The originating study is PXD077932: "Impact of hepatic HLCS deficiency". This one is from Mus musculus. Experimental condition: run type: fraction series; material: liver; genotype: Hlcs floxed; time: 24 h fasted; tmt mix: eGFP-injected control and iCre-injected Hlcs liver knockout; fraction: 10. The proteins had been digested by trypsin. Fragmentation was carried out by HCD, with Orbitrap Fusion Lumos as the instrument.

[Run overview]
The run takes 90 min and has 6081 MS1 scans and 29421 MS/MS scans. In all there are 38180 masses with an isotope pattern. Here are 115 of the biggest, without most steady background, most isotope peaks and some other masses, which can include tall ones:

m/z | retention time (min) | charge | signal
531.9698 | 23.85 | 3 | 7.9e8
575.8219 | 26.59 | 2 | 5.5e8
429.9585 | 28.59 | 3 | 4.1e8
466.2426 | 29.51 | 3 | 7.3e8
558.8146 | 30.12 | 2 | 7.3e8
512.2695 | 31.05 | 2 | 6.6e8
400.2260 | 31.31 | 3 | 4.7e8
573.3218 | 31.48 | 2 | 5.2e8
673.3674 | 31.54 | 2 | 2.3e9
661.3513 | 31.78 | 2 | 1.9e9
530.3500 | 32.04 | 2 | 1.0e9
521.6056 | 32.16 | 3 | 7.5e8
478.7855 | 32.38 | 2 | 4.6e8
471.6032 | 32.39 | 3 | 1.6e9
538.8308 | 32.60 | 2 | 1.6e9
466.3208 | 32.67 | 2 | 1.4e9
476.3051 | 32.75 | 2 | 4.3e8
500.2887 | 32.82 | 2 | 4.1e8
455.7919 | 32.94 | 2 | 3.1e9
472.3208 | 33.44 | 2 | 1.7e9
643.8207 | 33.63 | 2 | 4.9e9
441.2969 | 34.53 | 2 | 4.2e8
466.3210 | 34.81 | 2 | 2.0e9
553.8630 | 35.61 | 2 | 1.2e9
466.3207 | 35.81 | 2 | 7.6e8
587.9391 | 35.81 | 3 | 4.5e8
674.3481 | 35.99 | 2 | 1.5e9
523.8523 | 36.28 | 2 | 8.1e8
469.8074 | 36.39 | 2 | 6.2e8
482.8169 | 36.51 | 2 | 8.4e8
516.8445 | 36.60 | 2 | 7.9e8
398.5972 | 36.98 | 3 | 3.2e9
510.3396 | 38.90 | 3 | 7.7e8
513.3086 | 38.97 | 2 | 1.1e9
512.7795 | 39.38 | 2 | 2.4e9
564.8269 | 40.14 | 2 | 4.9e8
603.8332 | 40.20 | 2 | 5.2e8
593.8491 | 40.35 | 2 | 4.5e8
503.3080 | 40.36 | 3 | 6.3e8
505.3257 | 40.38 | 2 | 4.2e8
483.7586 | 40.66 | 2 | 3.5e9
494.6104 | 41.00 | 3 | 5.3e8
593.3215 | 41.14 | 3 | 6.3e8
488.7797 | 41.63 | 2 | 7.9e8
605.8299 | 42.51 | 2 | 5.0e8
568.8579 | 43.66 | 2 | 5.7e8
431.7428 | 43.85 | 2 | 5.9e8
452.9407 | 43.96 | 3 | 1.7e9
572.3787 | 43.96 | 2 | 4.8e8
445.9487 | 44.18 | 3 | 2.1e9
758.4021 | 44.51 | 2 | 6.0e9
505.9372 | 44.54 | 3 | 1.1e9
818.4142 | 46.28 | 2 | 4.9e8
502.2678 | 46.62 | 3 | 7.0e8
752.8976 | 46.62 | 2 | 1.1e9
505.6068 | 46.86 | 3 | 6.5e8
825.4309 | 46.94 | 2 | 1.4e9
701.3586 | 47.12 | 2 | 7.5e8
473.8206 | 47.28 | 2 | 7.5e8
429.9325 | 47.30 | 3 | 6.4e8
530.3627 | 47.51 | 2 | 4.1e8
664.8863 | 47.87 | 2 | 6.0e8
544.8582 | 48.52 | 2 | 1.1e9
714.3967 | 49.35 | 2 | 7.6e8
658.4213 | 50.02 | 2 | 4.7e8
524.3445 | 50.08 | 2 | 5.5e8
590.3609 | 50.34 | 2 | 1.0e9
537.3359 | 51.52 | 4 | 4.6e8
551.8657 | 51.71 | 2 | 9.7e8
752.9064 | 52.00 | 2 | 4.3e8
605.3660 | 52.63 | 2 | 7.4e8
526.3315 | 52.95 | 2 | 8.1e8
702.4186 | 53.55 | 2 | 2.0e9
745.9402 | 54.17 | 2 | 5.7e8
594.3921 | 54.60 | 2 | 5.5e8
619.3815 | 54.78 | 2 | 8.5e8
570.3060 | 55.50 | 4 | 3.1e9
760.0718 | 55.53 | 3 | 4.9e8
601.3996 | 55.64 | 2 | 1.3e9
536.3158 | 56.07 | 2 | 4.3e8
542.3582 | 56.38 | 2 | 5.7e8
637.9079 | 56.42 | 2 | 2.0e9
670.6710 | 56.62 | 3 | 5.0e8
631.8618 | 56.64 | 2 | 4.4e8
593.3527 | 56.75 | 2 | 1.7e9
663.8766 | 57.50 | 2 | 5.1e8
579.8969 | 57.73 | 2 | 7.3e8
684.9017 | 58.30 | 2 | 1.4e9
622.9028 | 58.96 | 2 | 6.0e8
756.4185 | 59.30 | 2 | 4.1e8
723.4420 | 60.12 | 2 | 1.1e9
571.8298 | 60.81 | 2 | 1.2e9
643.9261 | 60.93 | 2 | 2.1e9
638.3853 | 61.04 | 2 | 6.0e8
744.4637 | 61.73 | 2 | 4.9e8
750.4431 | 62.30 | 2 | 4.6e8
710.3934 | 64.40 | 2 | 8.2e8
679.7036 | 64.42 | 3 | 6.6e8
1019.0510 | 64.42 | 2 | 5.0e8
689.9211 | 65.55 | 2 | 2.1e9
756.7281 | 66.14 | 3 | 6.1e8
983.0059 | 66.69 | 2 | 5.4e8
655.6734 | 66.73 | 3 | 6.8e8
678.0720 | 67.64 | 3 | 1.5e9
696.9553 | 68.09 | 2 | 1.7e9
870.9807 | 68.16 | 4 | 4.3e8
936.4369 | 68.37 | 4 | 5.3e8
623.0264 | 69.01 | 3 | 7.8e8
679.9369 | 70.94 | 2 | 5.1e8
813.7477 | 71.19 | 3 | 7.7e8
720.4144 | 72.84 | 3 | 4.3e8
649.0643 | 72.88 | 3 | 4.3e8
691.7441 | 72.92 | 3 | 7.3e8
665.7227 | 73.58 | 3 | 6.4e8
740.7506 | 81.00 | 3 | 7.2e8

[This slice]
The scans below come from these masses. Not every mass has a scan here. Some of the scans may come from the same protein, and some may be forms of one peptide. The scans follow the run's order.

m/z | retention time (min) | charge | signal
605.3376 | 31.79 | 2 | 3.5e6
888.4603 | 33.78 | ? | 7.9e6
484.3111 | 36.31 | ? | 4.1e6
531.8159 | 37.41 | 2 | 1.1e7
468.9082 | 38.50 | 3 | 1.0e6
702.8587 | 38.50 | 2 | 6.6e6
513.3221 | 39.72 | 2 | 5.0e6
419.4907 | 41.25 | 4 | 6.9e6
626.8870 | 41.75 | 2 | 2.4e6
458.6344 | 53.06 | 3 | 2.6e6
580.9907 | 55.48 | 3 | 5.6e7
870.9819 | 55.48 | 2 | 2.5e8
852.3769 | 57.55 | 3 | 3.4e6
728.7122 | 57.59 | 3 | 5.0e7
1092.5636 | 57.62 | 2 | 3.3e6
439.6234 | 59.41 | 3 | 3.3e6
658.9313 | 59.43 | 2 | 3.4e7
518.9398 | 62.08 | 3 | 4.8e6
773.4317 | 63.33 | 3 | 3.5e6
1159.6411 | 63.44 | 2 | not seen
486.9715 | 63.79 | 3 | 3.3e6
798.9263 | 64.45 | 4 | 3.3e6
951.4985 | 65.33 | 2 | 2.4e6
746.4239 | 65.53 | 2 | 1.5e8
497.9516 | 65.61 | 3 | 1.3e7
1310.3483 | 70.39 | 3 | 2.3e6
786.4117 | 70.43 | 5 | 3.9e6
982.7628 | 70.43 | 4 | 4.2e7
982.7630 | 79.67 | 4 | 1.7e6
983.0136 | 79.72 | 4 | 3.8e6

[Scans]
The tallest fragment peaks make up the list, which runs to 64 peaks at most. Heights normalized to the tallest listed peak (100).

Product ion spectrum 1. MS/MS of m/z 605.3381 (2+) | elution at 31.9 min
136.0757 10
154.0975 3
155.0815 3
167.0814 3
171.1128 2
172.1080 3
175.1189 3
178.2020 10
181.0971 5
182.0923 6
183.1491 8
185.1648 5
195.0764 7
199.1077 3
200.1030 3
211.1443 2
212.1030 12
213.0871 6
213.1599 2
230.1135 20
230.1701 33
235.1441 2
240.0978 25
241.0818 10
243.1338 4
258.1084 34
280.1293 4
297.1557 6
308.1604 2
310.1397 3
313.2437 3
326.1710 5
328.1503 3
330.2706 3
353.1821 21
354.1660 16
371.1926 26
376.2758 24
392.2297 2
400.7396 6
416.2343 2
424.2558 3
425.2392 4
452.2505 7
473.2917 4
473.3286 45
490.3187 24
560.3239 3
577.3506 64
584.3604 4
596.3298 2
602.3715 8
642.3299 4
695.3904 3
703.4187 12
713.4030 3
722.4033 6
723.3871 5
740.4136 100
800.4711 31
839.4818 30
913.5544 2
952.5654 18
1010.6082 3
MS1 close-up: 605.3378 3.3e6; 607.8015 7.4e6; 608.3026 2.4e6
Marked peaks: 376.2758 is y1 | 490.3187 is y2 | 577.3506 is y3 | 740.4136 is y4 | 839.4818 is y5 | 952.5654 is y6 | 258.1084 is b2 | 371.1926 is b3 | 473.2917 is y2-NH3 | 560.3239 is y3-NH3 | 722.4033 is y4-H2O | 723.3871 is y4-NH3 | 240.0978 is b2-H2O | 241.0818 is b2-NH3 | 353.1821 is b3-H2O | 354.1660 is b3-NH3 | 452.2505 is b4-H2O | 230.1135 is a2 | 596.3298 is precursor-H2O(2+) | 185.1648 is int. LV-CO | 213.1599 is int. LV | 243.1338 is int. EL | 136.0757 is Y immonium | 230.1701 is intact tag
Proposed peptide: QELVYSNK(+229.16)
Assignment confidence: 0.99
Protein: Optineurin (Optn, Q8K3K8)

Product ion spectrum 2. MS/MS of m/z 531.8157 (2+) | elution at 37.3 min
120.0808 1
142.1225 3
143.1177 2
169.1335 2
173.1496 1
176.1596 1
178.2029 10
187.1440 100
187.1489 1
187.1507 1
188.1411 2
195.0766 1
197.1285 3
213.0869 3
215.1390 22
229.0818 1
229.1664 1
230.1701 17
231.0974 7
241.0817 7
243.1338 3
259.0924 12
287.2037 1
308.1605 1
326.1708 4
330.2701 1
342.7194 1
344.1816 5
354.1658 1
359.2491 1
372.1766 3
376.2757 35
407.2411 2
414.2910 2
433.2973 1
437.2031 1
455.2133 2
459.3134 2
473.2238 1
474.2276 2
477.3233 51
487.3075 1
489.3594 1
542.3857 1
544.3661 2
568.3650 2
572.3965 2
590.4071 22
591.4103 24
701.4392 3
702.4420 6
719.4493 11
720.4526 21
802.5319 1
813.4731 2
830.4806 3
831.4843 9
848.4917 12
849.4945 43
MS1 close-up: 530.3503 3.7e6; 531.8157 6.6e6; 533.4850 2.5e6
Marked peaks: 376.2757 is y1 | 477.3233 is y2 | 590.4071 is y3 | 719.4493 is y4 | 848.4917 is y5 | 215.1390 is b2 | 344.1816 is b3 | 473.2238 is b4 | 359.2491 is y1-NH3 | 459.3134 is y2-H2O | 572.3965 is y3-H2O | 701.4392 is y4-H2O | 830.4806 is y5-H2O | 197.1285 is b2-H2O | 326.1708 is b3-H2O | 455.2133 is b4-H2O | 187.1440 is a2 | 231.0974 is int. EE-CO | 241.0817 is int. EE-H2O | 243.1338 is int. IE | 259.0924 is int. EE | 354.1658 is int. IEE-H2O | 372.1766 is int. IEE | 230.1701 is intact tag
Proposed peptide: TIEELTK(+229.16)
Assignment confidence: 0.99
Protein: Optineurin (Optn, Q8K3K8)

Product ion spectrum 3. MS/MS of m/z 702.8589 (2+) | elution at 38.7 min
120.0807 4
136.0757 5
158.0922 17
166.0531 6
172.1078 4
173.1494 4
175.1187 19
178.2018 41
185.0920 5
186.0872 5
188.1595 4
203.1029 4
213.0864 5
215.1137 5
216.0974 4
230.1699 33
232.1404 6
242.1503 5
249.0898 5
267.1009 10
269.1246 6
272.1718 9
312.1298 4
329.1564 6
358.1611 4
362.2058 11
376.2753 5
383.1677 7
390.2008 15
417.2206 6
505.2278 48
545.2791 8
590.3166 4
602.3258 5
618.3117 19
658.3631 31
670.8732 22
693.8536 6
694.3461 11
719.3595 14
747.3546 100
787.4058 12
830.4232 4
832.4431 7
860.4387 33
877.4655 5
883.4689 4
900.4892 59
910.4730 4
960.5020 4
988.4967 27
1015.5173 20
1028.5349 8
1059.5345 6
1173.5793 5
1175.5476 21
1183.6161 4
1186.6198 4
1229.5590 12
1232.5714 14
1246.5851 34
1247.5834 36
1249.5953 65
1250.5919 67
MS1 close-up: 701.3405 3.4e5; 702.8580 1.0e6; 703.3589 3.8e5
Marked peaks: 175.1187 is y1 | 232.1404 is y2 | 417.2206 is y4 | 545.2791 is y5 | 658.3631 is y6 | 787.4058 is y7 | 900.4892 is y8 | 1015.5173 is y9 | 390.2008 is b1 | 505.2278 is b2 | 618.3117 is b3 | 747.3546 is b4 | 860.4387 is b5 | 988.4967 is b6 | 1059.5345 is b7 | 1173.5793 is b8 | 158.0922 is y1-NH3 | 215.1137 is y2-NH3 | 329.1564 is y3-NH3 | 883.4689 is y8-NH3 | 362.2058 is a1 | 590.3166 is a3 | 719.3595 is a4 | 832.4431 is a5 | 960.5020 is a6 | 693.8536 is precursor-H2O(2+) | 694.3461 is precursor-NH3(2+) | 186.0872 is int. AN | 242.1503 is int. IQ | 358.1611 is int. DLE | 230.1699 is intact tag
Proposed peptide: (+229.16)-C(+57.02)DLEIQANGR
Assignment confidence: 0.99
Protein: Protein-glutamine gamma-glutamyltransferase 2 (Tgm2, P21981)

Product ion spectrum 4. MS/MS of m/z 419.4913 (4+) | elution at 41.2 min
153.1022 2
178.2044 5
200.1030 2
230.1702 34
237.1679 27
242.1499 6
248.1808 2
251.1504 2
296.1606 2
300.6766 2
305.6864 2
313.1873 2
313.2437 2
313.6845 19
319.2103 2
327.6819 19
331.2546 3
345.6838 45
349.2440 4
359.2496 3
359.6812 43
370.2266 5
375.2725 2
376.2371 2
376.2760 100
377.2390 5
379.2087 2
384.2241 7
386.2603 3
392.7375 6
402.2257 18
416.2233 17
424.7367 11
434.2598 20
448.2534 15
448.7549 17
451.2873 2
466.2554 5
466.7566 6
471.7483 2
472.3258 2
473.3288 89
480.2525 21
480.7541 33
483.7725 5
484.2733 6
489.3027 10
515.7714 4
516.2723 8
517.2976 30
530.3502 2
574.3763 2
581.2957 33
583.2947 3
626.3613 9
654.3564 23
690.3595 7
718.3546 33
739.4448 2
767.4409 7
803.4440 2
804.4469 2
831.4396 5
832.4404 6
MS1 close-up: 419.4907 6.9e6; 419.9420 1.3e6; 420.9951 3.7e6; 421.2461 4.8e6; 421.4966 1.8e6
Marked peaks: 376.2760 is y1 | 473.3288 is y2 | 237.1679 is y2(2+) | 574.3763 is y3 | 377.2390 is b1 | 434.2598 is b2 | 581.2957 is b3 | 718.3546 is b4 | 359.6812 is b4(2+) | 831.4396 is b5 | 416.2233 is b5(2+) | 480.2525 is b6(2+) | 515.7714 is b7(2+) | 359.2496 is y1-NH3 | 517.2976 is b3-CH4SO | 654.3564 is b4-CH4SO | 767.4409 is b5-CH4SO | 349.2440 is a1 | 690.3595 is a4 | 803.4440 is a5 | 200.1030 is int. QA | 242.1499 is int. LQ | 251.1504 is int. HL | 313.1873 is int. LQA | 379.2087 is int. HLQ | 384.2241 is int. LQAA | 230.1702 is intact tag
Proposed peptide: (+229.16)-FGM(+15.99)HLQAATPK(+229.16)
Assignment confidence: 0.99
Protein: Ornithine transcarbamylase, mitochondrial (Otc, P11725)

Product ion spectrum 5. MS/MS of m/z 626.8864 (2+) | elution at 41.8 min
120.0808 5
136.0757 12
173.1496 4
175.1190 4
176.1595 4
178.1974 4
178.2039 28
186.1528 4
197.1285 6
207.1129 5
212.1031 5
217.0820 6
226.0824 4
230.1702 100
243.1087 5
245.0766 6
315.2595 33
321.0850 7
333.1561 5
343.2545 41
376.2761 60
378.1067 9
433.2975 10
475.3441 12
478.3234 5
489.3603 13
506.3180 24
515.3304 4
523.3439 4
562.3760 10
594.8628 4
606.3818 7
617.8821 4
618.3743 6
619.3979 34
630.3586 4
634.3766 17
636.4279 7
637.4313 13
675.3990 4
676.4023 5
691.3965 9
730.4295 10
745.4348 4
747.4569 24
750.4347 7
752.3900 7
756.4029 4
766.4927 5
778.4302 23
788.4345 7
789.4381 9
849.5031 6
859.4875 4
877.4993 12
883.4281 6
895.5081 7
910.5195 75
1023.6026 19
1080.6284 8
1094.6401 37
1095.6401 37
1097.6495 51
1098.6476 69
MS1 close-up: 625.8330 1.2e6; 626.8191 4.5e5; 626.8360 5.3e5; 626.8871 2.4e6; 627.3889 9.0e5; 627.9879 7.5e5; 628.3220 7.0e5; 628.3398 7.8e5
Marked peaks: 376.2761 is y1 | 475.3441 is y2 | 562.3760 is y3 | 619.3979 is y4 | 747.4569 is y5 | 910.5195 is y6 | 343.2545 is b1 | 506.3180 is b2 | 634.3766 is b3 | 691.3965 is b4 | 778.4302 is b5 | 877.4993 is b6 | 730.4295 is y5-NH3 | 859.4875 is b6-H2O | 315.2595 is a1 | 478.3234 is a2 | 606.3818 is a3 | 750.4347 is a5 | 849.5031 is a6 | 617.8821 is precursor-H2O(2+) | 618.3743 is precursor-NH3(2+) | 136.0757 is Y immonium | 230.1702 is intact tag
Proposed peptide: (+229.16)-IYQGSVK(+229.16)
Assignment confidence: 0.99
Protein: Protein-glutamine gamma-glutamyltransferase 2 (Tgm2, P21981)

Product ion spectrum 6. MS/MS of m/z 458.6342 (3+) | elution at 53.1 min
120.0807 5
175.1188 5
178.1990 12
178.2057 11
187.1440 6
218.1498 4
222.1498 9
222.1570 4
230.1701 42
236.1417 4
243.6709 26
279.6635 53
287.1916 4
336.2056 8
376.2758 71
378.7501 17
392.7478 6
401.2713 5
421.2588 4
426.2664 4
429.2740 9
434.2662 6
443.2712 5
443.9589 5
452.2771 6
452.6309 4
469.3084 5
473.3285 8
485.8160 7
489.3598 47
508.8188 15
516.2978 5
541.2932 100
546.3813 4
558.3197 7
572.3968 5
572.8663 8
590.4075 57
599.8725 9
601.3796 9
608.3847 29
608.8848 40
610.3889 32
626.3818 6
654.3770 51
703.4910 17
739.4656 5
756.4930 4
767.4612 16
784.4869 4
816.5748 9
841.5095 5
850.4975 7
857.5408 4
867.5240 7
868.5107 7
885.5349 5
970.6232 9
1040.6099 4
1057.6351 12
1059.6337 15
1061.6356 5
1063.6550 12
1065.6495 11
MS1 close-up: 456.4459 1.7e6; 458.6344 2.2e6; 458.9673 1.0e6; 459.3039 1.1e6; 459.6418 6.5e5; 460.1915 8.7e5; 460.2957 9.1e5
Marked peaks: 376.2758 is y1 | 489.3598 is y2 | 590.4075 is y3 | 703.4910 is y4 | 816.5748 is y5 | 287.1916 is b1 | 222.1498 is b2(2+) | 558.3197 is b3 | 279.6635 is b3(2+) | 336.2056 is b4(2+) | 784.4869 is b5 | 392.7478 is b5(2+) | 885.5349 is b6 | 443.2712 is b6(2+) | 572.3968 is y3-H2O | 426.2664 is b2-NH3 | 541.2932 is b3-NH3 | 654.3770 is b4-NH3 | 767.4612 is b5-NH3 | 867.5240 is b6-H2O | 868.5107 is b6-NH3 | 434.2662 is b6-H2O(2+) | 756.4930 is a5 | 857.5408 is a6 | 452.6309 is precursor-H2O(3+) | 230.1701 is intact tag
Proposed peptide: (+229.16)-GRDLLTLK(+229.16)
Assignment confidence: 0.99
Protein: Ornithine transcarbamylase, mitochondrial (Otc, P11725)

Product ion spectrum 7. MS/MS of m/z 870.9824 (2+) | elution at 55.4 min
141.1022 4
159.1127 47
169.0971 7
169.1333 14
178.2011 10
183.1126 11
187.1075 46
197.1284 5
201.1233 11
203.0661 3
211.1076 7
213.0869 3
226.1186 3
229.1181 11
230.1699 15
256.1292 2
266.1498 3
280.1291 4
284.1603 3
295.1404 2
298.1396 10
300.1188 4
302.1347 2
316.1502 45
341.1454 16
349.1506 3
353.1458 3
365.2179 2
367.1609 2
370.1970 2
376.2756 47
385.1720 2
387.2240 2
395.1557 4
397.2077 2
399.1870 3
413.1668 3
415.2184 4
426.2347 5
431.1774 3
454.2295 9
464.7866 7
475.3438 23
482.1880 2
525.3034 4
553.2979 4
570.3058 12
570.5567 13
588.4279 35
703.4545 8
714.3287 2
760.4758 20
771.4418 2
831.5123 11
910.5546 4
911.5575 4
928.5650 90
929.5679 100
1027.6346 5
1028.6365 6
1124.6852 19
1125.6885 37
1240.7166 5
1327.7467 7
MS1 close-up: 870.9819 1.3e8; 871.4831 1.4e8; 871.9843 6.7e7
Marked peaks: 376.2756 is y1 | 475.3438 is y2 | 588.4279 is y3 | 703.4545 is y4 | 760.4758 is y5 | 831.5123 is y6 | 928.5650 is y7 | 464.7866 is y7(2+) | 1027.6346 is y8 | 1124.6852 is y9 | 187.1075 is b2 | 316.1502 is b3 | 415.2184 is b4 | 714.3287 is b7 | 910.5546 is y7-H2O | 169.0971 is b2-H2O | 298.1396 is b3-H2O | 397.2077 is b4-H2O | 159.1127 is a2 | 387.2240 is a4 | 169.1333 is int. PV-CO | 197.1284 is int. PV | 201.1233 is int. VE-CO | 203.0661 is int. SD | 211.1076 is int. VE-H2O | 213.0869 is int. DP | 226.1186 is int. PAG | 229.1181 is int. VE | 300.1188 is int. SDP | 302.1347 is int. VSD | 341.1454 is int. PAGD | 365.2179 is int. PVPA | 399.1870 is int. VSDP | 431.1774 is int. EVSD | 454.2295 is int. PAGDL | 553.2979 is int. PAGDLV | 230.1699 is intact tag | 929.5679 is y7 iso1 | 1028.6365 is y8 iso1
Proposed peptide: SVEVSDPVPAGDLVK(+229.16)
Assignment confidence: 0.99
Protein: Protein-glutamine gamma-glutamyltransferase 2 (Tgm2, P21981)

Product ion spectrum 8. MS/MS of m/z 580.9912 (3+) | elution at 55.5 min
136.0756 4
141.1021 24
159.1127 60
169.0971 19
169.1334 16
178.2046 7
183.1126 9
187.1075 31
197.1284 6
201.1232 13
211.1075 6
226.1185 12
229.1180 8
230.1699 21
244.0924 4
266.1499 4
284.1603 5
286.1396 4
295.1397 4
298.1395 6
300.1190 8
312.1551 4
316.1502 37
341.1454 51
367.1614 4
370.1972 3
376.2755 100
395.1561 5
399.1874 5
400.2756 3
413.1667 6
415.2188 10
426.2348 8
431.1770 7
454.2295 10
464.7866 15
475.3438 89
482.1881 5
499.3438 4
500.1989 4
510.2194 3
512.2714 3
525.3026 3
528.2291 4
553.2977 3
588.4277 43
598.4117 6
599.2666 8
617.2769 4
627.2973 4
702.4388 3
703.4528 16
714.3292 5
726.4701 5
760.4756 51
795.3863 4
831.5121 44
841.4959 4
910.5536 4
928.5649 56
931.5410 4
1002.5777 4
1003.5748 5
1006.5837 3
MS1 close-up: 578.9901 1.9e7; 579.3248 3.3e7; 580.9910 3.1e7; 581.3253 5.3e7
The same neutral mass as scan 7, at another charge and at about the same time. Shared peaks include that scan's y1, y2, y3, y4, y5, y6, y7 and y7(2+).
Marked peaks: 376.2755 is y1 | 475.3438 is y2 | 588.4277 is y3 | 703.4528 is y4 | 760.4756 is y5 | 831.5121 is y6 | 928.5649 is y7 | 464.7866 is y7(2+) | 187.1075 is b2 | 316.1502 is b3 | 415.2188 is b4 | 617.2769 is b6 | 714.3292 is b7 | 910.5536 is y7-H2O | 169.0971 is b2-H2O | 298.1395 is b3-H2O | 599.2666 is b6-H2O | 795.3863 is b8-H2O | 159.1127 is a2 | 169.1334 is int. PV-CO | 197.1284 is int. PV | 201.1232 is int. VE-CO | 211.1075 is int. VE-H2O | 226.1185 is int. PAG | 229.1180 is int. VE | 244.0924 is int. AGD | 286.1396 is int. GDL | 300.1190 is int. SDP | 312.1551 is int. DPV | 341.1454 is int. PAGD | 399.1874 is int. VSDP | 431.1770 is int. EVSD | 454.2295 is int. PAGDL | 553.2977 is int. PAGDLV | 230.1699 is intact tag
Proposed peptide: SVEVSDPVPAGDLVK(+229.16)
Assignment confidence: 0.99
Protein: Protein-glutamine gamma-glutamyltransferase 2 (Tgm2, P21981)

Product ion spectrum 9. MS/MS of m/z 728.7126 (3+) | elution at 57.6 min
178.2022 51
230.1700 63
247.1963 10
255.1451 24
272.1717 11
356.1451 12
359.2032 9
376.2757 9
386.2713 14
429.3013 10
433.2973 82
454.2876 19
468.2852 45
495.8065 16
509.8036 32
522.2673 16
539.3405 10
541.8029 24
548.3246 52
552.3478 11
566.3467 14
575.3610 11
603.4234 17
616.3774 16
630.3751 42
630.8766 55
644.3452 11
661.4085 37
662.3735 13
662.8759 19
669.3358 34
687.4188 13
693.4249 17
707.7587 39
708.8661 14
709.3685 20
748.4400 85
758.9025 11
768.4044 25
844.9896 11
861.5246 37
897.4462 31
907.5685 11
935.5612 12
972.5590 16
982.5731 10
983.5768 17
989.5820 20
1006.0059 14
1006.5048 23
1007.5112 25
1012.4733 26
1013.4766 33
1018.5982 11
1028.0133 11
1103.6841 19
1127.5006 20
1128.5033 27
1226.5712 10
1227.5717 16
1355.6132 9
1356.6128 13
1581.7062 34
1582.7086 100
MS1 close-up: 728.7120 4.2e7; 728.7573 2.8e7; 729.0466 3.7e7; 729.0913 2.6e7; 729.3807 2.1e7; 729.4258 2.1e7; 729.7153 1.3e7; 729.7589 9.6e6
Marked peaks: 272.1717 is y2 | 359.2032 is y3 | 522.2673 is y4 | 669.3358 is y5 | 768.4044 is y6 | 897.4462 is y7 | 1012.4733 is y8 | 1127.5006 is y9 | 1226.5712 is y10 | 1355.6132 is y11 | 644.3452 is b7(2+) | 708.8661 is b8(2+) | 255.1451 is y2-NH3 | 230.1700 is intact tag | 709.3685 is b8(2+) iso1 | 1013.4766 is y8 iso1 | 1128.5033 is y9 iso1 | 1356.6128 is y11 iso1
Proposed peptide: (+229.16)-K(+229.16)P(+15.99)EEVDDEVFYSPR
Assignment confidence: 0.75
Protein: Ornithine transcarbamylase, mitochondrial (Otc, P11725), if the peptide is right

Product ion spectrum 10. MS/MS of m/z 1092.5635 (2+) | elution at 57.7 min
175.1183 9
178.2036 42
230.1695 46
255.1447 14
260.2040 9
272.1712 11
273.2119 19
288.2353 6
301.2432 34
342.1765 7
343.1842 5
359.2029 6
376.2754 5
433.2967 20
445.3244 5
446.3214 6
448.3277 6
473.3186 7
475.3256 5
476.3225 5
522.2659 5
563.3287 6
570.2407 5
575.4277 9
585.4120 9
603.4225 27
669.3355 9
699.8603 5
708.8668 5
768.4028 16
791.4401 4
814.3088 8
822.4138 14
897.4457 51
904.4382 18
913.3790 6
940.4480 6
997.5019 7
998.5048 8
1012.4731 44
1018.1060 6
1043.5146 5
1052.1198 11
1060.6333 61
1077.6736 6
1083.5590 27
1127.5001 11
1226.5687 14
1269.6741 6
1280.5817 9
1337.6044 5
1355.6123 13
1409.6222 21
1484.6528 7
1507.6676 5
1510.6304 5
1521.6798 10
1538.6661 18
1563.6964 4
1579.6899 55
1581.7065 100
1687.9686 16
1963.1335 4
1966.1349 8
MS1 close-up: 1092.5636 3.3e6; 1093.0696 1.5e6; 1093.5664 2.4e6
Marked peaks: 175.1183 is y1 | 272.1712 is y2 | 359.2029 is y3 | 522.2659 is y4 | 669.3355 is y5 | 768.4028 is y6 | 897.4457 is y7 | 1012.4731 is y8 | 1127.5001 is y9 | 1226.5687 is y10 | 1355.6123 is y11 | 1484.6528 is y12 | 708.8668 is b8(2+) | 255.1447 is y2-NH3 | 342.1765 is y3-NH3 | 1337.6044 is y11-H2O | 1579.6899 is y13-H2O | 1269.6741 is b7-H2O | 699.8603 is b8-H2O(2+) | 1083.5590 is precursor-H2O(2+) | 230.1695 is intact tag
Proposed peptide: (+229.16)-K(+229.16)P(+15.99)EEVDDEVFYSPR
Assignment confidence: 0.90
Protein: Ornithine transcarbamylase, mitochondrial (Otc, P11725)

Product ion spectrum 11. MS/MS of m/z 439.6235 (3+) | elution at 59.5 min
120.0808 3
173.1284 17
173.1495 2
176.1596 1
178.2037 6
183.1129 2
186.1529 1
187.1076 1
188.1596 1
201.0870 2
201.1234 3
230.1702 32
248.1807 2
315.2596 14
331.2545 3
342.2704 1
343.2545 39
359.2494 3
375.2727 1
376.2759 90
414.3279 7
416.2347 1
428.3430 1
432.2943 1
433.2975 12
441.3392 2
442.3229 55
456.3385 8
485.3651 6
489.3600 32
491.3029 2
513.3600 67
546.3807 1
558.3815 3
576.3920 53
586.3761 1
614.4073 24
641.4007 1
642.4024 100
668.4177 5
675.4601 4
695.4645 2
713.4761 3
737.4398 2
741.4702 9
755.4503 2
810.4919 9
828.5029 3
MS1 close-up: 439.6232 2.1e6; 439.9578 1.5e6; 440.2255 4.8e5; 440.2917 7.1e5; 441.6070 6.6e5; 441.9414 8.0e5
Marked peaks: 376.2759 is y1 | 489.3600 is y2 | 576.3920 is y3 | 675.4601 is y4 | 343.2545 is b1 | 442.3229 is b2 | 513.3600 is b3 | 642.4024 is b4 | 741.4702 is b5 | 828.5029 is b6 | 359.2494 is y1-NH3 | 558.3815 is y3-H2O | 810.4919 is b6-H2O | 315.2596 is a1 | 414.3279 is a2 | 485.3651 is a3 | 614.4073 is a4 | 713.4761 is a5 | 173.1284 is int. SL-CO | 183.1129 is int. SL-H2O | 187.1076 is int. VS | 201.0870 is int. AE | 201.1234 is int. SL | 230.1702 is intact tag
Proposed peptide: (+229.16)-LVAEVSLK(+229.16)
Assignment confidence: 0.99
Protein: Protein-glutamine gamma-glutamyltransferase 2 (Tgm2, P21981)

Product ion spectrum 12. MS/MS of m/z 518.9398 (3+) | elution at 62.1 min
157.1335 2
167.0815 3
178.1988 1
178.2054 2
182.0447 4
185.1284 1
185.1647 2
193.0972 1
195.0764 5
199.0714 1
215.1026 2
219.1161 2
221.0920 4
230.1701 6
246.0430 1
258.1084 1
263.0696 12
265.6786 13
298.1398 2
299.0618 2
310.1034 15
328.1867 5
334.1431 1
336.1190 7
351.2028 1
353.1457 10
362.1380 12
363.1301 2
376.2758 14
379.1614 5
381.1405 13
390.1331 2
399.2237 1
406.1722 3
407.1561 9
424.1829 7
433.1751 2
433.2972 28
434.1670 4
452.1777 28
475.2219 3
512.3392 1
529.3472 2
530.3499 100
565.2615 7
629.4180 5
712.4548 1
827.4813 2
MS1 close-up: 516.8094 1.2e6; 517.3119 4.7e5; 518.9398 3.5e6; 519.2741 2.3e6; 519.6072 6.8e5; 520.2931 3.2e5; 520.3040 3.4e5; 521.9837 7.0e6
Marked peaks: -
Proposed peptide: unknown

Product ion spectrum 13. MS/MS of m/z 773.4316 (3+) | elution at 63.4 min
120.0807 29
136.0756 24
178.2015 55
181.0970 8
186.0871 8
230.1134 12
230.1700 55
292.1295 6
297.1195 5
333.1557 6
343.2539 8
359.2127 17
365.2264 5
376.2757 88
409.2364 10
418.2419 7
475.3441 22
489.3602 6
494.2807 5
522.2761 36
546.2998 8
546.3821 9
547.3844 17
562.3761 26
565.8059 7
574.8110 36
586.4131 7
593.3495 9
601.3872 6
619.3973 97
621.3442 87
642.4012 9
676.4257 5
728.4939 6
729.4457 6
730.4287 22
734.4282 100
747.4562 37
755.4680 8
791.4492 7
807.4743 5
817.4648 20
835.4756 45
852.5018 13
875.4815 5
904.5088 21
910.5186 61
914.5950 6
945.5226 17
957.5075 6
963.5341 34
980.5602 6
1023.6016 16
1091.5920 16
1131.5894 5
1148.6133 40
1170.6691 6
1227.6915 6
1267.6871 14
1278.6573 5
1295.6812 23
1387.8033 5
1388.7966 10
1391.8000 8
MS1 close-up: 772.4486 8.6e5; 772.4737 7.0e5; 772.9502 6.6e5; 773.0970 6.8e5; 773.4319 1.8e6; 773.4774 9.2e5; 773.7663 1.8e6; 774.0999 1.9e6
Against scan 5, the neutral mass is about 1065.51 Da heavier. The peaks in common include scan 5's y1, y2, y3, y4, y5 and y6.
Marked peaks: 376.2757 is y1 | 475.3441 is y2 | 562.3761 is y3 | 619.3973 is y4 | 747.4562 is y5 | 910.5186 is y6 | 1023.6016 is y7 | 1170.6691 is y8 | 1227.6915 is y9 | 359.2127 is b1 | 522.2761 is b2 | 621.3442 is b3 | 734.4282 is b4 | 835.4756 is b5 | 963.5341 is b6 | 1091.5920 is b7 | 1148.6133 is b8 | 1295.6812 is b9 | 601.3872 is y4-H2O | 729.4457 is y5-H2O | 730.4287 is y5-NH3 | 365.2264 is y5-H2O(2+) | 817.4648 is b5-H2O | 945.5226 is b6-H2O | 1131.5894 is b8-NH3 | 1278.6573 is b9-NH3 | 494.2807 is a2 | 593.3495 is a3 | 1267.6871 is a9 | 186.0871 is int. QG | 230.1134 is int. TQ | 292.1295 is int. YQ | 333.1557 is int. QGF | 120.0807 is F immonium | 136.0756 is Y immonium | 230.1700 is intact tag
Proposed peptide: (+229.16)-EYVLTQQGFIYQGSVK(+229.16)
Assignment confidence: 0.99
Protein: Protein-glutamine gamma-glutamyltransferase 2 (Tgm2, P21981)

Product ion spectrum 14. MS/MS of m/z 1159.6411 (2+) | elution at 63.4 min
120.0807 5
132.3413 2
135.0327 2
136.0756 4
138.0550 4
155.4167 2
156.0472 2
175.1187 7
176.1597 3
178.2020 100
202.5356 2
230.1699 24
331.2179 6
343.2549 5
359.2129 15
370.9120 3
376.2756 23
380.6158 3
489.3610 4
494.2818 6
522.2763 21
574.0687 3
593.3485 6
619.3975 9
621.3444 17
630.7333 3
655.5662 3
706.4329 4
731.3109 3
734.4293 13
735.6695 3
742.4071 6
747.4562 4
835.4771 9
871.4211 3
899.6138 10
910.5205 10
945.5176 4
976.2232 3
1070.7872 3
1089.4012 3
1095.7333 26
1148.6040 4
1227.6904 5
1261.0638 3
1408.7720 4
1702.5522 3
Same neutral mass as scan 13, in a different charge state and at about the same time. Shared peaks include that scan's b3, b4, b5, y1, y4, y5, y6 and y9.
Marked peaks: 376.2756 is y1 | 619.3975 is y4 | 747.4562 is y5 | 910.5205 is y6 | 1227.6904 is y9 | 742.4071 is y11(2+) | 359.2129 is b1 | 522.2763 is b2 | 621.3444 is b3 | 734.4293 is b4 | 835.4771 is b5 | 1408.7720 is b10 | 945.5176 is b6-H2O | 331.2179 is a1 | 494.2818 is a2 | 593.3485 is a3 | 706.4329 is a4 | 120.0807 is F immonium | 136.0756 is Y immonium | 230.1699 is intact tag
Proposed peptide: (+229.16)-EYVLTQQGFIYQGSVK(+229.16)
Assignment confidence: 0.99
Protein: Protein-glutamine gamma-glutamyltransferase 2 (Tgm2, P21981)

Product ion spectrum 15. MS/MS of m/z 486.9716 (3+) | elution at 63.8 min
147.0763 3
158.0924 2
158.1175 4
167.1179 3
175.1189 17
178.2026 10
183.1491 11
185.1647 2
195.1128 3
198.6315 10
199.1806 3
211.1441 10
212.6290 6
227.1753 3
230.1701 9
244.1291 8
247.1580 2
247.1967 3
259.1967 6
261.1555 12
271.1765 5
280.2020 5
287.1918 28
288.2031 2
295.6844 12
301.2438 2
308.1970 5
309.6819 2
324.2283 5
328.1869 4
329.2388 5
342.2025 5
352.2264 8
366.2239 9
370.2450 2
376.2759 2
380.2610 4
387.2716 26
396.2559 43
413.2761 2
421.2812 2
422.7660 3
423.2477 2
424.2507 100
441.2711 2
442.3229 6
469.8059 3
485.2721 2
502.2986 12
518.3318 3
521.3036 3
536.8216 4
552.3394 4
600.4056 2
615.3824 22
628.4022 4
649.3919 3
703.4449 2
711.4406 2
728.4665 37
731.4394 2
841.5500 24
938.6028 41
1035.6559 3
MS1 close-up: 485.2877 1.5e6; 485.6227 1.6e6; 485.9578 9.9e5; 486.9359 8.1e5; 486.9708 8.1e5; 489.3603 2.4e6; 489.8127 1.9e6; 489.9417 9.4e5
Marked peaks: 175.1189 is y1 | 288.2031 is y2 | 387.2716 is y3 | 502.2986 is y4 | 615.3824 is y5 | 308.1970 is y5(2+) | 728.4665 is y6 | 841.5500 is y7 | 421.2812 is y7(2+) | 938.6028 is y8 | 469.8059 is y8(2+) | 1035.6559 is y9 | 518.3318 is y9(2+) | 287.1918 is b1 | 424.2507 is b2 | 212.6290 is b2(2+) | 521.3036 is b3 | 261.1555 is b3(2+) | 309.6819 is b4(2+) | 731.4394 is b5 | 366.2239 is b5(2+) | 422.7660 is b6(2+) | 536.8216 is b8(2+) | 158.0924 is y1-NH3 | 271.1765 is y2-NH3 | 370.2450 is y3-NH3 | 485.2721 is y4-NH3 | 711.4406 is y6-NH3 | 259.1967 is a1 | 396.2559 is a2 | 703.4449 is a5 | 167.1179 is int. PP-CO | 183.1491 is int. PL-CO | 195.1128 is int. PP | 199.1806 is int. LL-CO | 211.1441 is int. PL | 227.1753 is int. LL | 324.2283 is int. PLL | 328.1869 is int. LDV | 342.2025 is int. LLD | 441.2711 is int. LLDV | 552.3394 is int. PLLLD | 649.3919 is int. PPLLLD | 230.1701 is intact tag
Proposed peptide: (+229.16)-GHPPLLLDVLR
Assignment confidence: 0.99
Protein: Peroxisomal membrane protein 11B (Pex11b, Q9Z210)

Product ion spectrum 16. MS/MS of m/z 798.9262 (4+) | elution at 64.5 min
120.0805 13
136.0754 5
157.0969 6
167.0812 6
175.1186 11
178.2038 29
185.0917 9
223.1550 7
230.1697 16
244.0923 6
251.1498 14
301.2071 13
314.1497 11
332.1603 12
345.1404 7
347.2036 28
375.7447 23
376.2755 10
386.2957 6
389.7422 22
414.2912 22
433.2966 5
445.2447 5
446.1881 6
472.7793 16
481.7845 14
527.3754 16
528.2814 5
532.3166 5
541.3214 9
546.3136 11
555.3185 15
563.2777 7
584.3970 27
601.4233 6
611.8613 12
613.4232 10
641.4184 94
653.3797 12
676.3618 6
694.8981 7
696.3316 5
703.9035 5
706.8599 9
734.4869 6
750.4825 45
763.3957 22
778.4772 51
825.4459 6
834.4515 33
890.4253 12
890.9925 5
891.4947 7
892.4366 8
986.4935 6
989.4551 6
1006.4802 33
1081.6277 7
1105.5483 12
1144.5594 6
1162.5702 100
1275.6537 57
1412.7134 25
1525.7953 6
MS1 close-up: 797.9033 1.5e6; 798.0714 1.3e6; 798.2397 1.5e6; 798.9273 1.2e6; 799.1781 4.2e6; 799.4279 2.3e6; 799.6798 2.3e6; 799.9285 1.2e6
Marked peaks: 175.1186 is y1 | 347.2036 is y3 | 563.2777 is y5 | 676.3618 is y6 | 763.3957 is y7 | 892.4366 is y8 | 1006.4802 is y9 | 1105.5483 is y10 | 1162.5702 is y11 | 1275.6537 is y12 | 1412.7134 is y13 | 706.8599 is y13(2+) | 1525.7953 is y14 | 301.2071 is b1 | 414.2912 is b2 | 527.3754 is b3 | 584.3970 is b4 | 641.4184 is b5 | 778.4772 is b6 | 389.7422 is b6(2+) | 481.7845 is b8(2+) | 555.3185 is b9(2+) | 611.8613 is b10(2+) | 834.4515 is b14(2+) | 890.9925 is b15(2+) | 989.4551 is y9-NH3 | 1144.5594 is y11-H2O | 472.7793 is b8-H2O(2+) | 546.3136 is b9-H2O(2+) | 653.3797 is b11-H2O(2+) | 703.9035 is b12-H2O(2+) | 825.4459 is b14-H2O(2+) | 386.2957 is a2 | 613.4232 is a5 | 750.4825 is a6 | 157.0969 is int. GV | 167.0812 is int. PS-H2O | 185.0917 is int. PS | 223.1550 is int. IH-CO | 244.0923 is int. QD | 251.1498 is int. IH | 314.1497 is int. PSF-H2O | 332.1603 is int. PSF | 345.1404 is int. TQD | 445.2447 is int. PSFL | 446.1881 is int. TTQD | 120.0805 is F immonium | 230.1697 is intact tag | 891.4947 is b15(2+) iso1
Proposed peptide: (+229.16)-ALLGGHPSFLTTQDIHLGVNESLTDTAR
Assignment confidence: 0.99
Protein: Ornithine transcarbamylase, mitochondrial (Otc, P11725)

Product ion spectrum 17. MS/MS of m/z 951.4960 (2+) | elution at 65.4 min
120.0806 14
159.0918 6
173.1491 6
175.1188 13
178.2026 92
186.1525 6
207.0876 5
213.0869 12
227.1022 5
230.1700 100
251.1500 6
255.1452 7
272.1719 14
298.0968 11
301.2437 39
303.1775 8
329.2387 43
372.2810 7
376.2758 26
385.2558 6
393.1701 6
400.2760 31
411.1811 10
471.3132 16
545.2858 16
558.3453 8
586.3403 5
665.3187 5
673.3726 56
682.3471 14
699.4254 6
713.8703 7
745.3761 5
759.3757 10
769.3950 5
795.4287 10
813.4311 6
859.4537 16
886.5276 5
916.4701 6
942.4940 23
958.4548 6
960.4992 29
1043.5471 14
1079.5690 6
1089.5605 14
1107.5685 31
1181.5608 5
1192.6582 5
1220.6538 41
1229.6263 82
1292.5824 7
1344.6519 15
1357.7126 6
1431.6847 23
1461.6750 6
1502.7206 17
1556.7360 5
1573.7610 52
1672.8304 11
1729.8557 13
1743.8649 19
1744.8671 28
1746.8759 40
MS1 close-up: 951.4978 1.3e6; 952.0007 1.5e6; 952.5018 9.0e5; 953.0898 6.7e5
Marked peaks: 175.1188 is y1 | 272.1719 is y2 | 385.2558 is y3 | 545.2858 is y4 | 682.3471 is y5 | 795.4287 is y6 | 942.4940 is y7 | 1043.5471 is y8 | 1229.6263 is y9 | 1344.6519 is y10 | 1431.6847 is y11 | 1502.7206 is y12 | 1573.7610 is y13 | 329.2387 is b1 | 400.2760 is b2 | 471.3132 is b3 | 558.3453 is b4 | 673.3726 is b5 | 859.4537 is b6 | 960.4992 is b7 | 1107.5685 is b8 | 1220.6538 is b9 | 1357.7126 is b10 | 759.3757 is b11(2+) | 255.1452 is y2-NH3 | 665.3187 is y5-NH3 | 1556.7360 is y13-NH3 | 1089.5605 is b8-H2O | 301.2437 is a1 | 372.2810 is a2 | 1079.5690 is a8 | 1192.6582 is a9 | 251.1500 is int. LH | 298.0968 is int. HC(+57.02) | 411.1811 is int. LHC(+57.02) | 120.0806 is F immonium | 159.0918 is W immonium | 230.1700 is intact tag
Proposed peptide: (+229.16)-VAASDWTFLHC(+57.02)LPR
Assignment confidence: 0.99
Protein: Ornithine transcarbamylase, mitochondrial (Otc, P11725)

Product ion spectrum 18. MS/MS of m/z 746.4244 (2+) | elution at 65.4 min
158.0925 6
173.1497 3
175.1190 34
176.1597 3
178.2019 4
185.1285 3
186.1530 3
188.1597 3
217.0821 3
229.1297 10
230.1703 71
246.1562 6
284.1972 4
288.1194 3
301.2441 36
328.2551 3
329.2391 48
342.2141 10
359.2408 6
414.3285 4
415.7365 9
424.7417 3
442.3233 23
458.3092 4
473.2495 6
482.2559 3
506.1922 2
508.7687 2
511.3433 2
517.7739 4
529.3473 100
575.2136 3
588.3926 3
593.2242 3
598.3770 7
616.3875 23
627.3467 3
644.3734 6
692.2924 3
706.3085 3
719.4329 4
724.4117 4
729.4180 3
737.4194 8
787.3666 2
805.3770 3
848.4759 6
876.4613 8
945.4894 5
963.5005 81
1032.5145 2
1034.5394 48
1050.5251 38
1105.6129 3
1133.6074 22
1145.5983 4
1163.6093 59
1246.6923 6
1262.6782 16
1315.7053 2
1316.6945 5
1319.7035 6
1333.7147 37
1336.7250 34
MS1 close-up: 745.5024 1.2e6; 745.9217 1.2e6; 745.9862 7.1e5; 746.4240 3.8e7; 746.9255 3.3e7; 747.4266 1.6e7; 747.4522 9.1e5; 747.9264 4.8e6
Marked peaks: 175.1190 is y1 | 246.1562 is y2 | 359.2408 is y3 | 458.3092 is y4 | 644.3734 is y6 | 876.4613 is y8 | 1050.5251 is y10 | 1163.6093 is y11 | 329.2391 is b1 | 442.3233 is b2 | 616.3875 is b4 | 848.4759 is b6 | 963.5005 is b7 | 1034.5394 is b8 | 1133.6074 is b9 | 1246.6923 is b10 | 158.0925 is y1-NH3 | 229.1297 is y2-NH3 | 342.2141 is y3-NH3 | 627.3467 is y6-NH3 | 473.2495 is y9-H2O(2+) | 1032.5145 is y10-H2O | 1145.5983 is y11-H2O | 511.3433 is b3-H2O | 598.3770 is b4-H2O | 729.4180 is b5-H2O | 945.4894 is b7-H2O | 301.2441 is a1 | 414.3285 is a2 | 588.3926 is a4 | 1105.6129 is a9 | 737.4194 is precursor-H2O(2+) | 185.1285 is int. LA | 217.0821 is int. TD | 284.1972 is int. AVL | 288.1194 is int. TDA | 230.1703 is intact tag
Proposed peptide: (+229.16)-VLSSMTDAVLAR
Assignment confidence: 0.99
Protein: Ornithine transcarbamylase, mitochondrial (Otc, P11725)

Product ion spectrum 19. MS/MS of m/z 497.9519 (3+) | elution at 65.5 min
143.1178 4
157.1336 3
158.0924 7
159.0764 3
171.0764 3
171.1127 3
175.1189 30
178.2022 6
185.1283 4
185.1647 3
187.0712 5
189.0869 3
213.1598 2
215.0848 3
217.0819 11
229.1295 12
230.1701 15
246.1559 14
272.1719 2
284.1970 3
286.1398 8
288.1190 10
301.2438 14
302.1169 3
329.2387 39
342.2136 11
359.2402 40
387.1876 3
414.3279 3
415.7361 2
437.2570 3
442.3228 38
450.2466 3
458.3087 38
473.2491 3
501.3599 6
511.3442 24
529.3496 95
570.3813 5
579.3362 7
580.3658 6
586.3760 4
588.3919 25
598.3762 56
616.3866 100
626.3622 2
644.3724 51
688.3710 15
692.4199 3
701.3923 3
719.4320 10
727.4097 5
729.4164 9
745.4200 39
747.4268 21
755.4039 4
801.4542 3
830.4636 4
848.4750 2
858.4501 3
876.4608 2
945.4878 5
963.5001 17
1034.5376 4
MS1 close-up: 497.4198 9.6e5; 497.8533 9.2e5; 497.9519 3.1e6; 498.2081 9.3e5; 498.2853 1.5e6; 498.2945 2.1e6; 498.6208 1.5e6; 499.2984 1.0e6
The same neutral mass as scan 18, at another charge and at about the same time. Shared peaks include scan 18's b7, b8, y1, y2, y3, y4, y6 and y8.
Marked peaks: 175.1189 is y1 | 246.1559 is y2 | 359.2402 is y3 | 458.3087 is y4 | 644.3724 is y6 | 745.4200 is y7 | 876.4608 is y8 | 329.2387 is b1 | 442.3228 is b2 | 529.3496 is b3 | 616.3866 is b4 | 747.4268 is b5 | 848.4750 is b6 | 963.5001 is b7 | 1034.5376 is b8 | 158.0924 is y1-NH3 | 229.1295 is y2-NH3 | 342.2136 is y3-NH3 | 626.3622 is y6-H2O | 727.4097 is y7-H2O | 858.4501 is y8-H2O | 473.2491 is y9-H2O(2+) | 511.3442 is b3-H2O | 598.3762 is b4-H2O | 729.4164 is b5-H2O | 830.4636 is b6-H2O | 945.4878 is b7-H2O | 301.2438 is a1 | 414.3279 is a2 | 501.3599 is a3 | 588.3919 is a4 | 719.4320 is a5 | 143.1178 is int. AV-CO | 157.1336 is int. LA-CO | 159.0764 is int. DA-CO | 171.1127 is int. AV | 185.1283 is int. LA | 185.1647 is int. VL-CO | 187.0712 is int. DA | 189.0869 is int. TD-CO | 213.1598 is int. VL | 217.0819 is int. TD | 284.1970 is int. AVL | 286.1398 is int. DAV | 288.1190 is int. TDA | 387.1876 is int. TDAV | 230.1701 is intact tag
Proposed peptide: (+229.16)-VLSSMTDAVLAR
Assignment confidence: 0.99
Protein: Ornithine transcarbamylase, mitochondrial (Otc, P11725)

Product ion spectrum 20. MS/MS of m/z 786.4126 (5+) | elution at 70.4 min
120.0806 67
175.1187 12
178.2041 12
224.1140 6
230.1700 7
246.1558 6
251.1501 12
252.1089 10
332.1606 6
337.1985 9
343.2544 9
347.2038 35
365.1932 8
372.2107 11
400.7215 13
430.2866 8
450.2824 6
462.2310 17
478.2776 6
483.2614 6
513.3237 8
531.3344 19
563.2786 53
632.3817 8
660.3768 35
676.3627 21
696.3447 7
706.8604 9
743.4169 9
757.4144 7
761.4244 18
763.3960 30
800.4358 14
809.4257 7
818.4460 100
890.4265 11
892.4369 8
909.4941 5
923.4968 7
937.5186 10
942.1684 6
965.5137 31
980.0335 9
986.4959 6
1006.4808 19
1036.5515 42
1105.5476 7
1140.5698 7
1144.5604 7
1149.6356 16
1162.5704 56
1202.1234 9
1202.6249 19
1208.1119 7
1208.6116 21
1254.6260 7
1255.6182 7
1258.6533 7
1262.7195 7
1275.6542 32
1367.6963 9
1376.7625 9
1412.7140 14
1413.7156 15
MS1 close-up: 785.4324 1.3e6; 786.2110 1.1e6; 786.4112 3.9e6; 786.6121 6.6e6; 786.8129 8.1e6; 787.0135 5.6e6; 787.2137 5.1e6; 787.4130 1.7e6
Against scan 16, this peptide measures about 735.35 Da heavier. The peaks in common include scan 16's y7, y8, y9, y10, y11, y12, y13 and y13(2+). Shifted by that mass, divided by the ion's charge: that scan's b1 to 1036.5515 (b8 here), b2 to 1149.6356 (b9 here), b3 to 1262.7195 (b10 here), b5 to 1376.7625 (b12 here), b6(2+) to 757.4144 (b13(2+) here).
Marked peaks: 175.1187 is y1 | 246.1558 is y2 | 347.2038 is y3 | 462.2310 is y4 | 563.2786 is y5 | 676.3627 is y6 | 763.3960 is y7 | 892.4369 is y8 | 1006.4808 is y9 | 1105.5476 is y10 | 1162.5704 is y11 | 1275.6542 is y12 | 1412.7140 is y13 | 706.8604 is y13(2+) | 1208.1119 is y22(2+) | 343.2544 is b1 | 430.2866 is b2 | 531.3344 is b3 | 660.3768 is b4 | 761.4244 is b5 | 818.4460 is b6 | 965.5137 is b7 | 1036.5515 is b8 | 1149.6356 is b9 | 1262.7195 is b10 | 1376.7625 is b12 | 757.4144 is b13(2+) | 1202.1234 is b21(2+) | 1144.5604 is y11-H2O | 513.3237 is b3-H2O | 743.4169 is b5-H2O | 800.4358 is b6-H2O | 632.3817 is a4 | 937.5186 is a7 | 251.1501 is int. IH | 252.1089 is int. GGH | 332.1606 is int. PSF | 365.1932 is int. LGGH | 120.0806 is F immonium | 230.1700 is intact tag | 1202.6249 is b21(2+) iso1 | 1413.7156 is y13 iso1
Proposed peptide: (+229.16)-LSTETGFALLGGHPSFLTTQDIHLGVNESLTDTAR
Assignment confidence: 0.99
Protein: Ornithine transcarbamylase, mitochondrial (Otc, P11725)

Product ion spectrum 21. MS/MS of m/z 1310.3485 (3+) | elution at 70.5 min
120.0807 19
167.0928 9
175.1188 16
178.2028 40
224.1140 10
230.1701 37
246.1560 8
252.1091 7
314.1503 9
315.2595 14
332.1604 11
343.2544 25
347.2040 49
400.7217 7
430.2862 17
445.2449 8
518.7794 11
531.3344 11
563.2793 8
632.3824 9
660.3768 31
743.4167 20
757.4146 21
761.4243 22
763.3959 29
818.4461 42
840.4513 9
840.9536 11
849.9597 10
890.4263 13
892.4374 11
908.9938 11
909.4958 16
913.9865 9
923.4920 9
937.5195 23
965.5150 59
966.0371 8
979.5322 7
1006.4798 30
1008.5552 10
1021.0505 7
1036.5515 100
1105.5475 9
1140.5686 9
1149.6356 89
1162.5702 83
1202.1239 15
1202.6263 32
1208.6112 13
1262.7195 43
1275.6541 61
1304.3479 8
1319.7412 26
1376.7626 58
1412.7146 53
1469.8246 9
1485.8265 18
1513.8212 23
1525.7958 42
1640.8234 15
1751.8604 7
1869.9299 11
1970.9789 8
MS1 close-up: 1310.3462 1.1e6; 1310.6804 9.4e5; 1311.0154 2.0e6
Marked peaks: 175.1188 is y1 | 246.1560 is y2 | 347.2040 is y3 | 563.2793 is y5 | 763.3959 is y7 | 892.4374 is y8 | 1006.4798 is y9 | 1105.5475 is y10 | 1162.5702 is y11 | 1275.6541 is y12 | 1412.7146 is y13 | 1525.7958 is y14 | 1640.8234 is y15 | 1869.9299 is y17 | 1970.9789 is y18 | 343.2544 is b1 | 430.2862 is b2 | 531.3344 is b3 | 660.3768 is b4 | 761.4243 is b5 | 818.4461 is b6 | 965.5150 is b7 | 1036.5515 is b8 | 1149.6356 is b9 | 1262.7195 is b10 | 1319.7412 is b11 | 1376.7626 is b12 | 1513.8212 is b13 | 757.4146 is b13(2+) | 979.5322 is b17(2+) | 1202.1239 is b21(2+) | 1751.8604 is y16-NH3 | 743.4167 is b5-H2O | 840.4513 is b15-H2O(2+) | 913.9865 is b16-H2O(2+) | 1021.0505 is b18-H2O(2+) | 315.2595 is a1 | 632.3824 is a4 | 937.5195 is a7 | 1008.5552 is a8 | 1485.8265 is a13 | 1304.3479 is precursor-NH3(3+) | 252.1091 is int. GGH | 314.1503 is int. PSF-H2O | 332.1604 is int. PSF | 445.2449 is int. PSFL | 120.0807 is F immonium | 230.1701 is intact tag | 840.9536 is b15-H2O(2+) iso1 | 1202.6263 is b21(2+) iso1
Proposed peptide: (+229.16)-LSTETGFALLGGHPSFLTTQDIHLGVNESLTDTAR picked at isotope +1
Assignment confidence: 0.99
Protein: Ornithine transcarbamylase, mitochondrial (Otc, P11725)

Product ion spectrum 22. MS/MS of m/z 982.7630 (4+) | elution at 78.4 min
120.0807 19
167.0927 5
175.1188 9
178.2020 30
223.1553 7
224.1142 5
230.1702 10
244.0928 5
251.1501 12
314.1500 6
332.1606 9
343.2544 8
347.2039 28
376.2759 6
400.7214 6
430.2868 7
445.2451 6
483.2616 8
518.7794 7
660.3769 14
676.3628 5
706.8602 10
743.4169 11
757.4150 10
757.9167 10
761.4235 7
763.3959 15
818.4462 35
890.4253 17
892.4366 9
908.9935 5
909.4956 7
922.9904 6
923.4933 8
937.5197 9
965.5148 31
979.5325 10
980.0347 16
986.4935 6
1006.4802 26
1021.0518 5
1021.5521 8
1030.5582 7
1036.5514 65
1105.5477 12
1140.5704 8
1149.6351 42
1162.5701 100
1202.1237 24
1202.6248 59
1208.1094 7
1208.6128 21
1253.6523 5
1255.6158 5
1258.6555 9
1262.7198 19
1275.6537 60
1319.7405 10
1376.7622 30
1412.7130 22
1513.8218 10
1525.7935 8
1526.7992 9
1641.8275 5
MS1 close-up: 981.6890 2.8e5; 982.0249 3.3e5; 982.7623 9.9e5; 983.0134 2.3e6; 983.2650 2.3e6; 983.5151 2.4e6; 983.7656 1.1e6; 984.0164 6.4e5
The same neutral mass as scan 20, at another charge, but 8 min later. The peaks in common include scan 20's y8, y9, y10, y11, y12, y13, y13(2+) and y22(2+).
Marked peaks: 175.1188 is y1 | 347.2039 is y3 | 676.3628 is y6 | 763.3959 is y7 | 892.4366 is y8 | 1006.4802 is y9 | 1105.5477 is y10 | 1162.5701 is y11 | 1275.6537 is y12 | 1412.7130 is y13 | 706.8602 is y13(2+) | 1525.7935 is y14 | 1208.1094 is y22(2+) | 343.2544 is b1 | 430.2868 is b2 | 660.3769 is b4 | 761.4235 is b5 | 818.4462 is b6 | 965.5148 is b7 | 1036.5514 is b8 | 1149.6351 is b9 | 1262.7198 is b10 | 1319.7405 is b11 | 1376.7622 is b12 | 1513.8218 is b13 | 757.4150 is b13(2+) | 922.9904 is b16(2+) | 979.5325 is b17(2+) | 1202.1237 is b21(2+) | 1258.6555 is b22(2+) | 743.4169 is b5-H2O | 1021.0518 is b18-H2O(2+) | 937.5197 is a7 | 223.1553 is int. IH-CO | 244.0928 is int. QD | 251.1501 is int. IH | 314.1500 is int. PSF-H2O | 332.1606 is int. PSF | 445.2451 is int. PSFL | 120.0807 is F immonium | 230.1702 is intact tag | 757.9167 is b13(2+) iso1 | 923.4933 is b16(2+) iso1 | 980.0347 is b17(2+) iso1 | 1021.5521 is b18-H2O(2+) iso1 | 1202.6248 is b21(2+) iso1 | 1526.7992 is y14 iso1
Proposed peptide: (+229.16)-LSTETGFALLGGHPSFLTTQDIHLGVNESLTDTAR
Assignment confidence: 0.99
Protein: Ornithine transcarbamylase, mitochondrial (Otc, P11725)

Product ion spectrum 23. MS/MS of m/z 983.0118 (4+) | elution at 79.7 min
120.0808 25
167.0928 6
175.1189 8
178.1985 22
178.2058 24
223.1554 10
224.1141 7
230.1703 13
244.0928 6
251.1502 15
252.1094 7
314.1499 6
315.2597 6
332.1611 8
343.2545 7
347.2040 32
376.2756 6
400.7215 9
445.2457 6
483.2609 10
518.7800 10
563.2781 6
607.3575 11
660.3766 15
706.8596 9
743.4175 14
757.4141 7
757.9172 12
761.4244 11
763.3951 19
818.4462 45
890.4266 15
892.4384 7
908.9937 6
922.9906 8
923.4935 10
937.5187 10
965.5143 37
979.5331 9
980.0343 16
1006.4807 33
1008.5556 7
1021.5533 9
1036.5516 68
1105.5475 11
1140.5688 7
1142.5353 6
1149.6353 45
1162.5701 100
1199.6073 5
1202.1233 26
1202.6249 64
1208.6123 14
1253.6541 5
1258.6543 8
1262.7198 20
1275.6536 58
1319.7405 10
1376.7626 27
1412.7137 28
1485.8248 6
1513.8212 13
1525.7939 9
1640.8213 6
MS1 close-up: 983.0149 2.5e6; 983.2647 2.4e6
Marked peaks: 175.1189 is y1 | 347.2040 is y3 | 563.2781 is y5 | 763.3951 is y7 | 892.4384 is y8 | 1006.4807 is y9 | 1105.5475 is y10 | 1162.5701 is y11 | 1275.6536 is y12 | 1412.7137 is y13 | 706.8596 is y13(2+) | 1525.7939 is y14 | 1640.8213 is y15 | 343.2545 is b1 | 660.3766 is b4 | 761.4244 is b5 | 818.4462 is b6 | 965.5143 is b7 | 1036.5516 is b8 | 1149.6353 is b9 | 1262.7198 is b10 | 1319.7405 is b11 | 1376.7626 is b12 | 1513.8212 is b13 | 757.4141 is b13(2+) | 922.9906 is b16(2+) | 979.5331 is b17(2+) | 1202.1233 is b21(2+) | 1258.6543 is b22(2+) | 1199.6073 is y22-NH3(2+) | 743.4175 is b5-H2O | 315.2597 is a1 | 937.5187 is a7 | 1008.5556 is a8 | 1485.8248 is a13 | 223.1554 is int. IH-CO | 244.0928 is int. QD | 251.1502 is int. IH | 252.1094 is int. GGH | 314.1499 is int. PSF-H2O | 332.1611 is int. PSF | 445.2457 is int. PSFL | 120.0808 is F immonium | 230.1703 is intact tag | 757.9172 is b13(2+) iso1 | 923.4935 is b16(2+) iso1 | 980.0343 is b17(2+) iso1 | 1202.6249 is b21(2+) iso1
Proposed peptide: (+229.16)-LSTETGFALLGGHPSFLTTQDIHLGVNESLTDTAR picked at isotope +1
Assignment confidence: 0.85
Protein: Ornithine transcarbamylase, mitochondrial (Otc, P11725)

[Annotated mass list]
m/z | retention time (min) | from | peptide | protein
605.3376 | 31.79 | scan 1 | QELVYSNK(+229.16) | Optn
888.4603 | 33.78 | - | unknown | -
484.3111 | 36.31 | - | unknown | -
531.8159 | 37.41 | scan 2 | TIEELTK(+229.16) | Optn
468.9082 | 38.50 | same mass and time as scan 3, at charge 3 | (+229.16)-C(+57.02)DLEIQANGR | Tgm2
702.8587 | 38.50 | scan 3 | (+229.16)-C(+57.02)DLEIQANGR | Tgm2
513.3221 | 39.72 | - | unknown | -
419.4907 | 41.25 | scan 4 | (+229.16)-FGM(+15.99)HLQAATPK(+229.16) | Otc
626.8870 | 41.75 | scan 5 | (+229.16)-IYQGSVK(+229.16) | Tgm2
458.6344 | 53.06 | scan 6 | (+229.16)-GRDLLTLK(+229.16) | Otc
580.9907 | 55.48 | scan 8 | SVEVSDPVPAGDLVK(+229.16) | Tgm2
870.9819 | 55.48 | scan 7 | SVEVSDPVPAGDLVK(+229.16) | Tgm2
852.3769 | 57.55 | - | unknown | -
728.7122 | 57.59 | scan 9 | (+229.16)-K(+229.16)P(+15.99)EEVDDEVFYSPR (uncertain) | Otc, if the peptide is right
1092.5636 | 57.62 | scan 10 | (+229.16)-K(+229.16)P(+15.99)EEVDDEVFYSPR | Otc
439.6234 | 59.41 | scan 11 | (+229.16)-LVAEVSLK(+229.16) | Tgm2
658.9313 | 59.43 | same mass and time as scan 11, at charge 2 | (+229.16)-LVAEVSLK(+229.16) | Tgm2
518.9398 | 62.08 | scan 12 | unknown | -
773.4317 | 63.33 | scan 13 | (+229.16)-EYVLTQQGFIYQGSVK(+229.16) | Tgm2
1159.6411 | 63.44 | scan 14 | (+229.16)-EYVLTQQGFIYQGSVK(+229.16) | Tgm2
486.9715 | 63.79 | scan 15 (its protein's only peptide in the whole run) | (+229.16)-GHPPLLLDVLR | Pex11b (rests on one peptide)
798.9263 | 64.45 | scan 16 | (+229.16)-ALLGGHPSFLTTQDIHLGVNESLTDTAR | Otc
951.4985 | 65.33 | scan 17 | (+229.16)-VAASDWTFLHC(+57.02)LPR | Otc
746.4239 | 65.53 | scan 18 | (+229.16)-VLSSMTDAVLAR | Otc
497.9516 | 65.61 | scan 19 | (+229.16)-VLSSMTDAVLAR | Otc
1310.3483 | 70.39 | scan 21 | (+229.16)-LSTETGFALLGGHPSFLTTQDIHLGVNESLTDTAR picked at isotope +1 | Otc
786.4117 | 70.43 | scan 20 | (+229.16)-LSTETGFALLGGHPSFLTTQDIHLGVNESLTDTAR | Otc
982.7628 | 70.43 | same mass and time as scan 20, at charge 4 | (+229.16)-LSTETGFALLGGHPSFLTTQDIHLGVNESLTDTAR | Otc
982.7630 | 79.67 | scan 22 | (+229.16)-LSTETGFALLGGHPSFLTTQDIHLGVNESLTDTAR | Otc
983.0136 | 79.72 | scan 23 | (+229.16)-LSTETGFALLGGHPSFLTTQDIHLGVNESLTDTAR picked at isotope +1 | Otc

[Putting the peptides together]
- Scans 1 and 2: 2 peptides of Optineurin (Optn, Q8K3K8). These scans cover residues 355-362 and 409-415 of its 584 residues.
- Scans 3, 5, 7, 8, 11, 13 and 14: 5 peptides of Protein-glutamine gamma-glutamyltransferase 2 (Tgm2, P21981). These scans cover residues 10-19, 158-173, 602-609 and 634-648 of its 686 residues.
- Scans 4, 6, 10, 16, 17, 18, 19, 20, 21, 22 and 23: 7 peptides of Ornithine transcarbamylase, mitochondrial (Otc, P11725). These scans cover residues 39-46, 95-141, 211-221 and 293-320 of its 354 residues. Scan 9 may belong here too.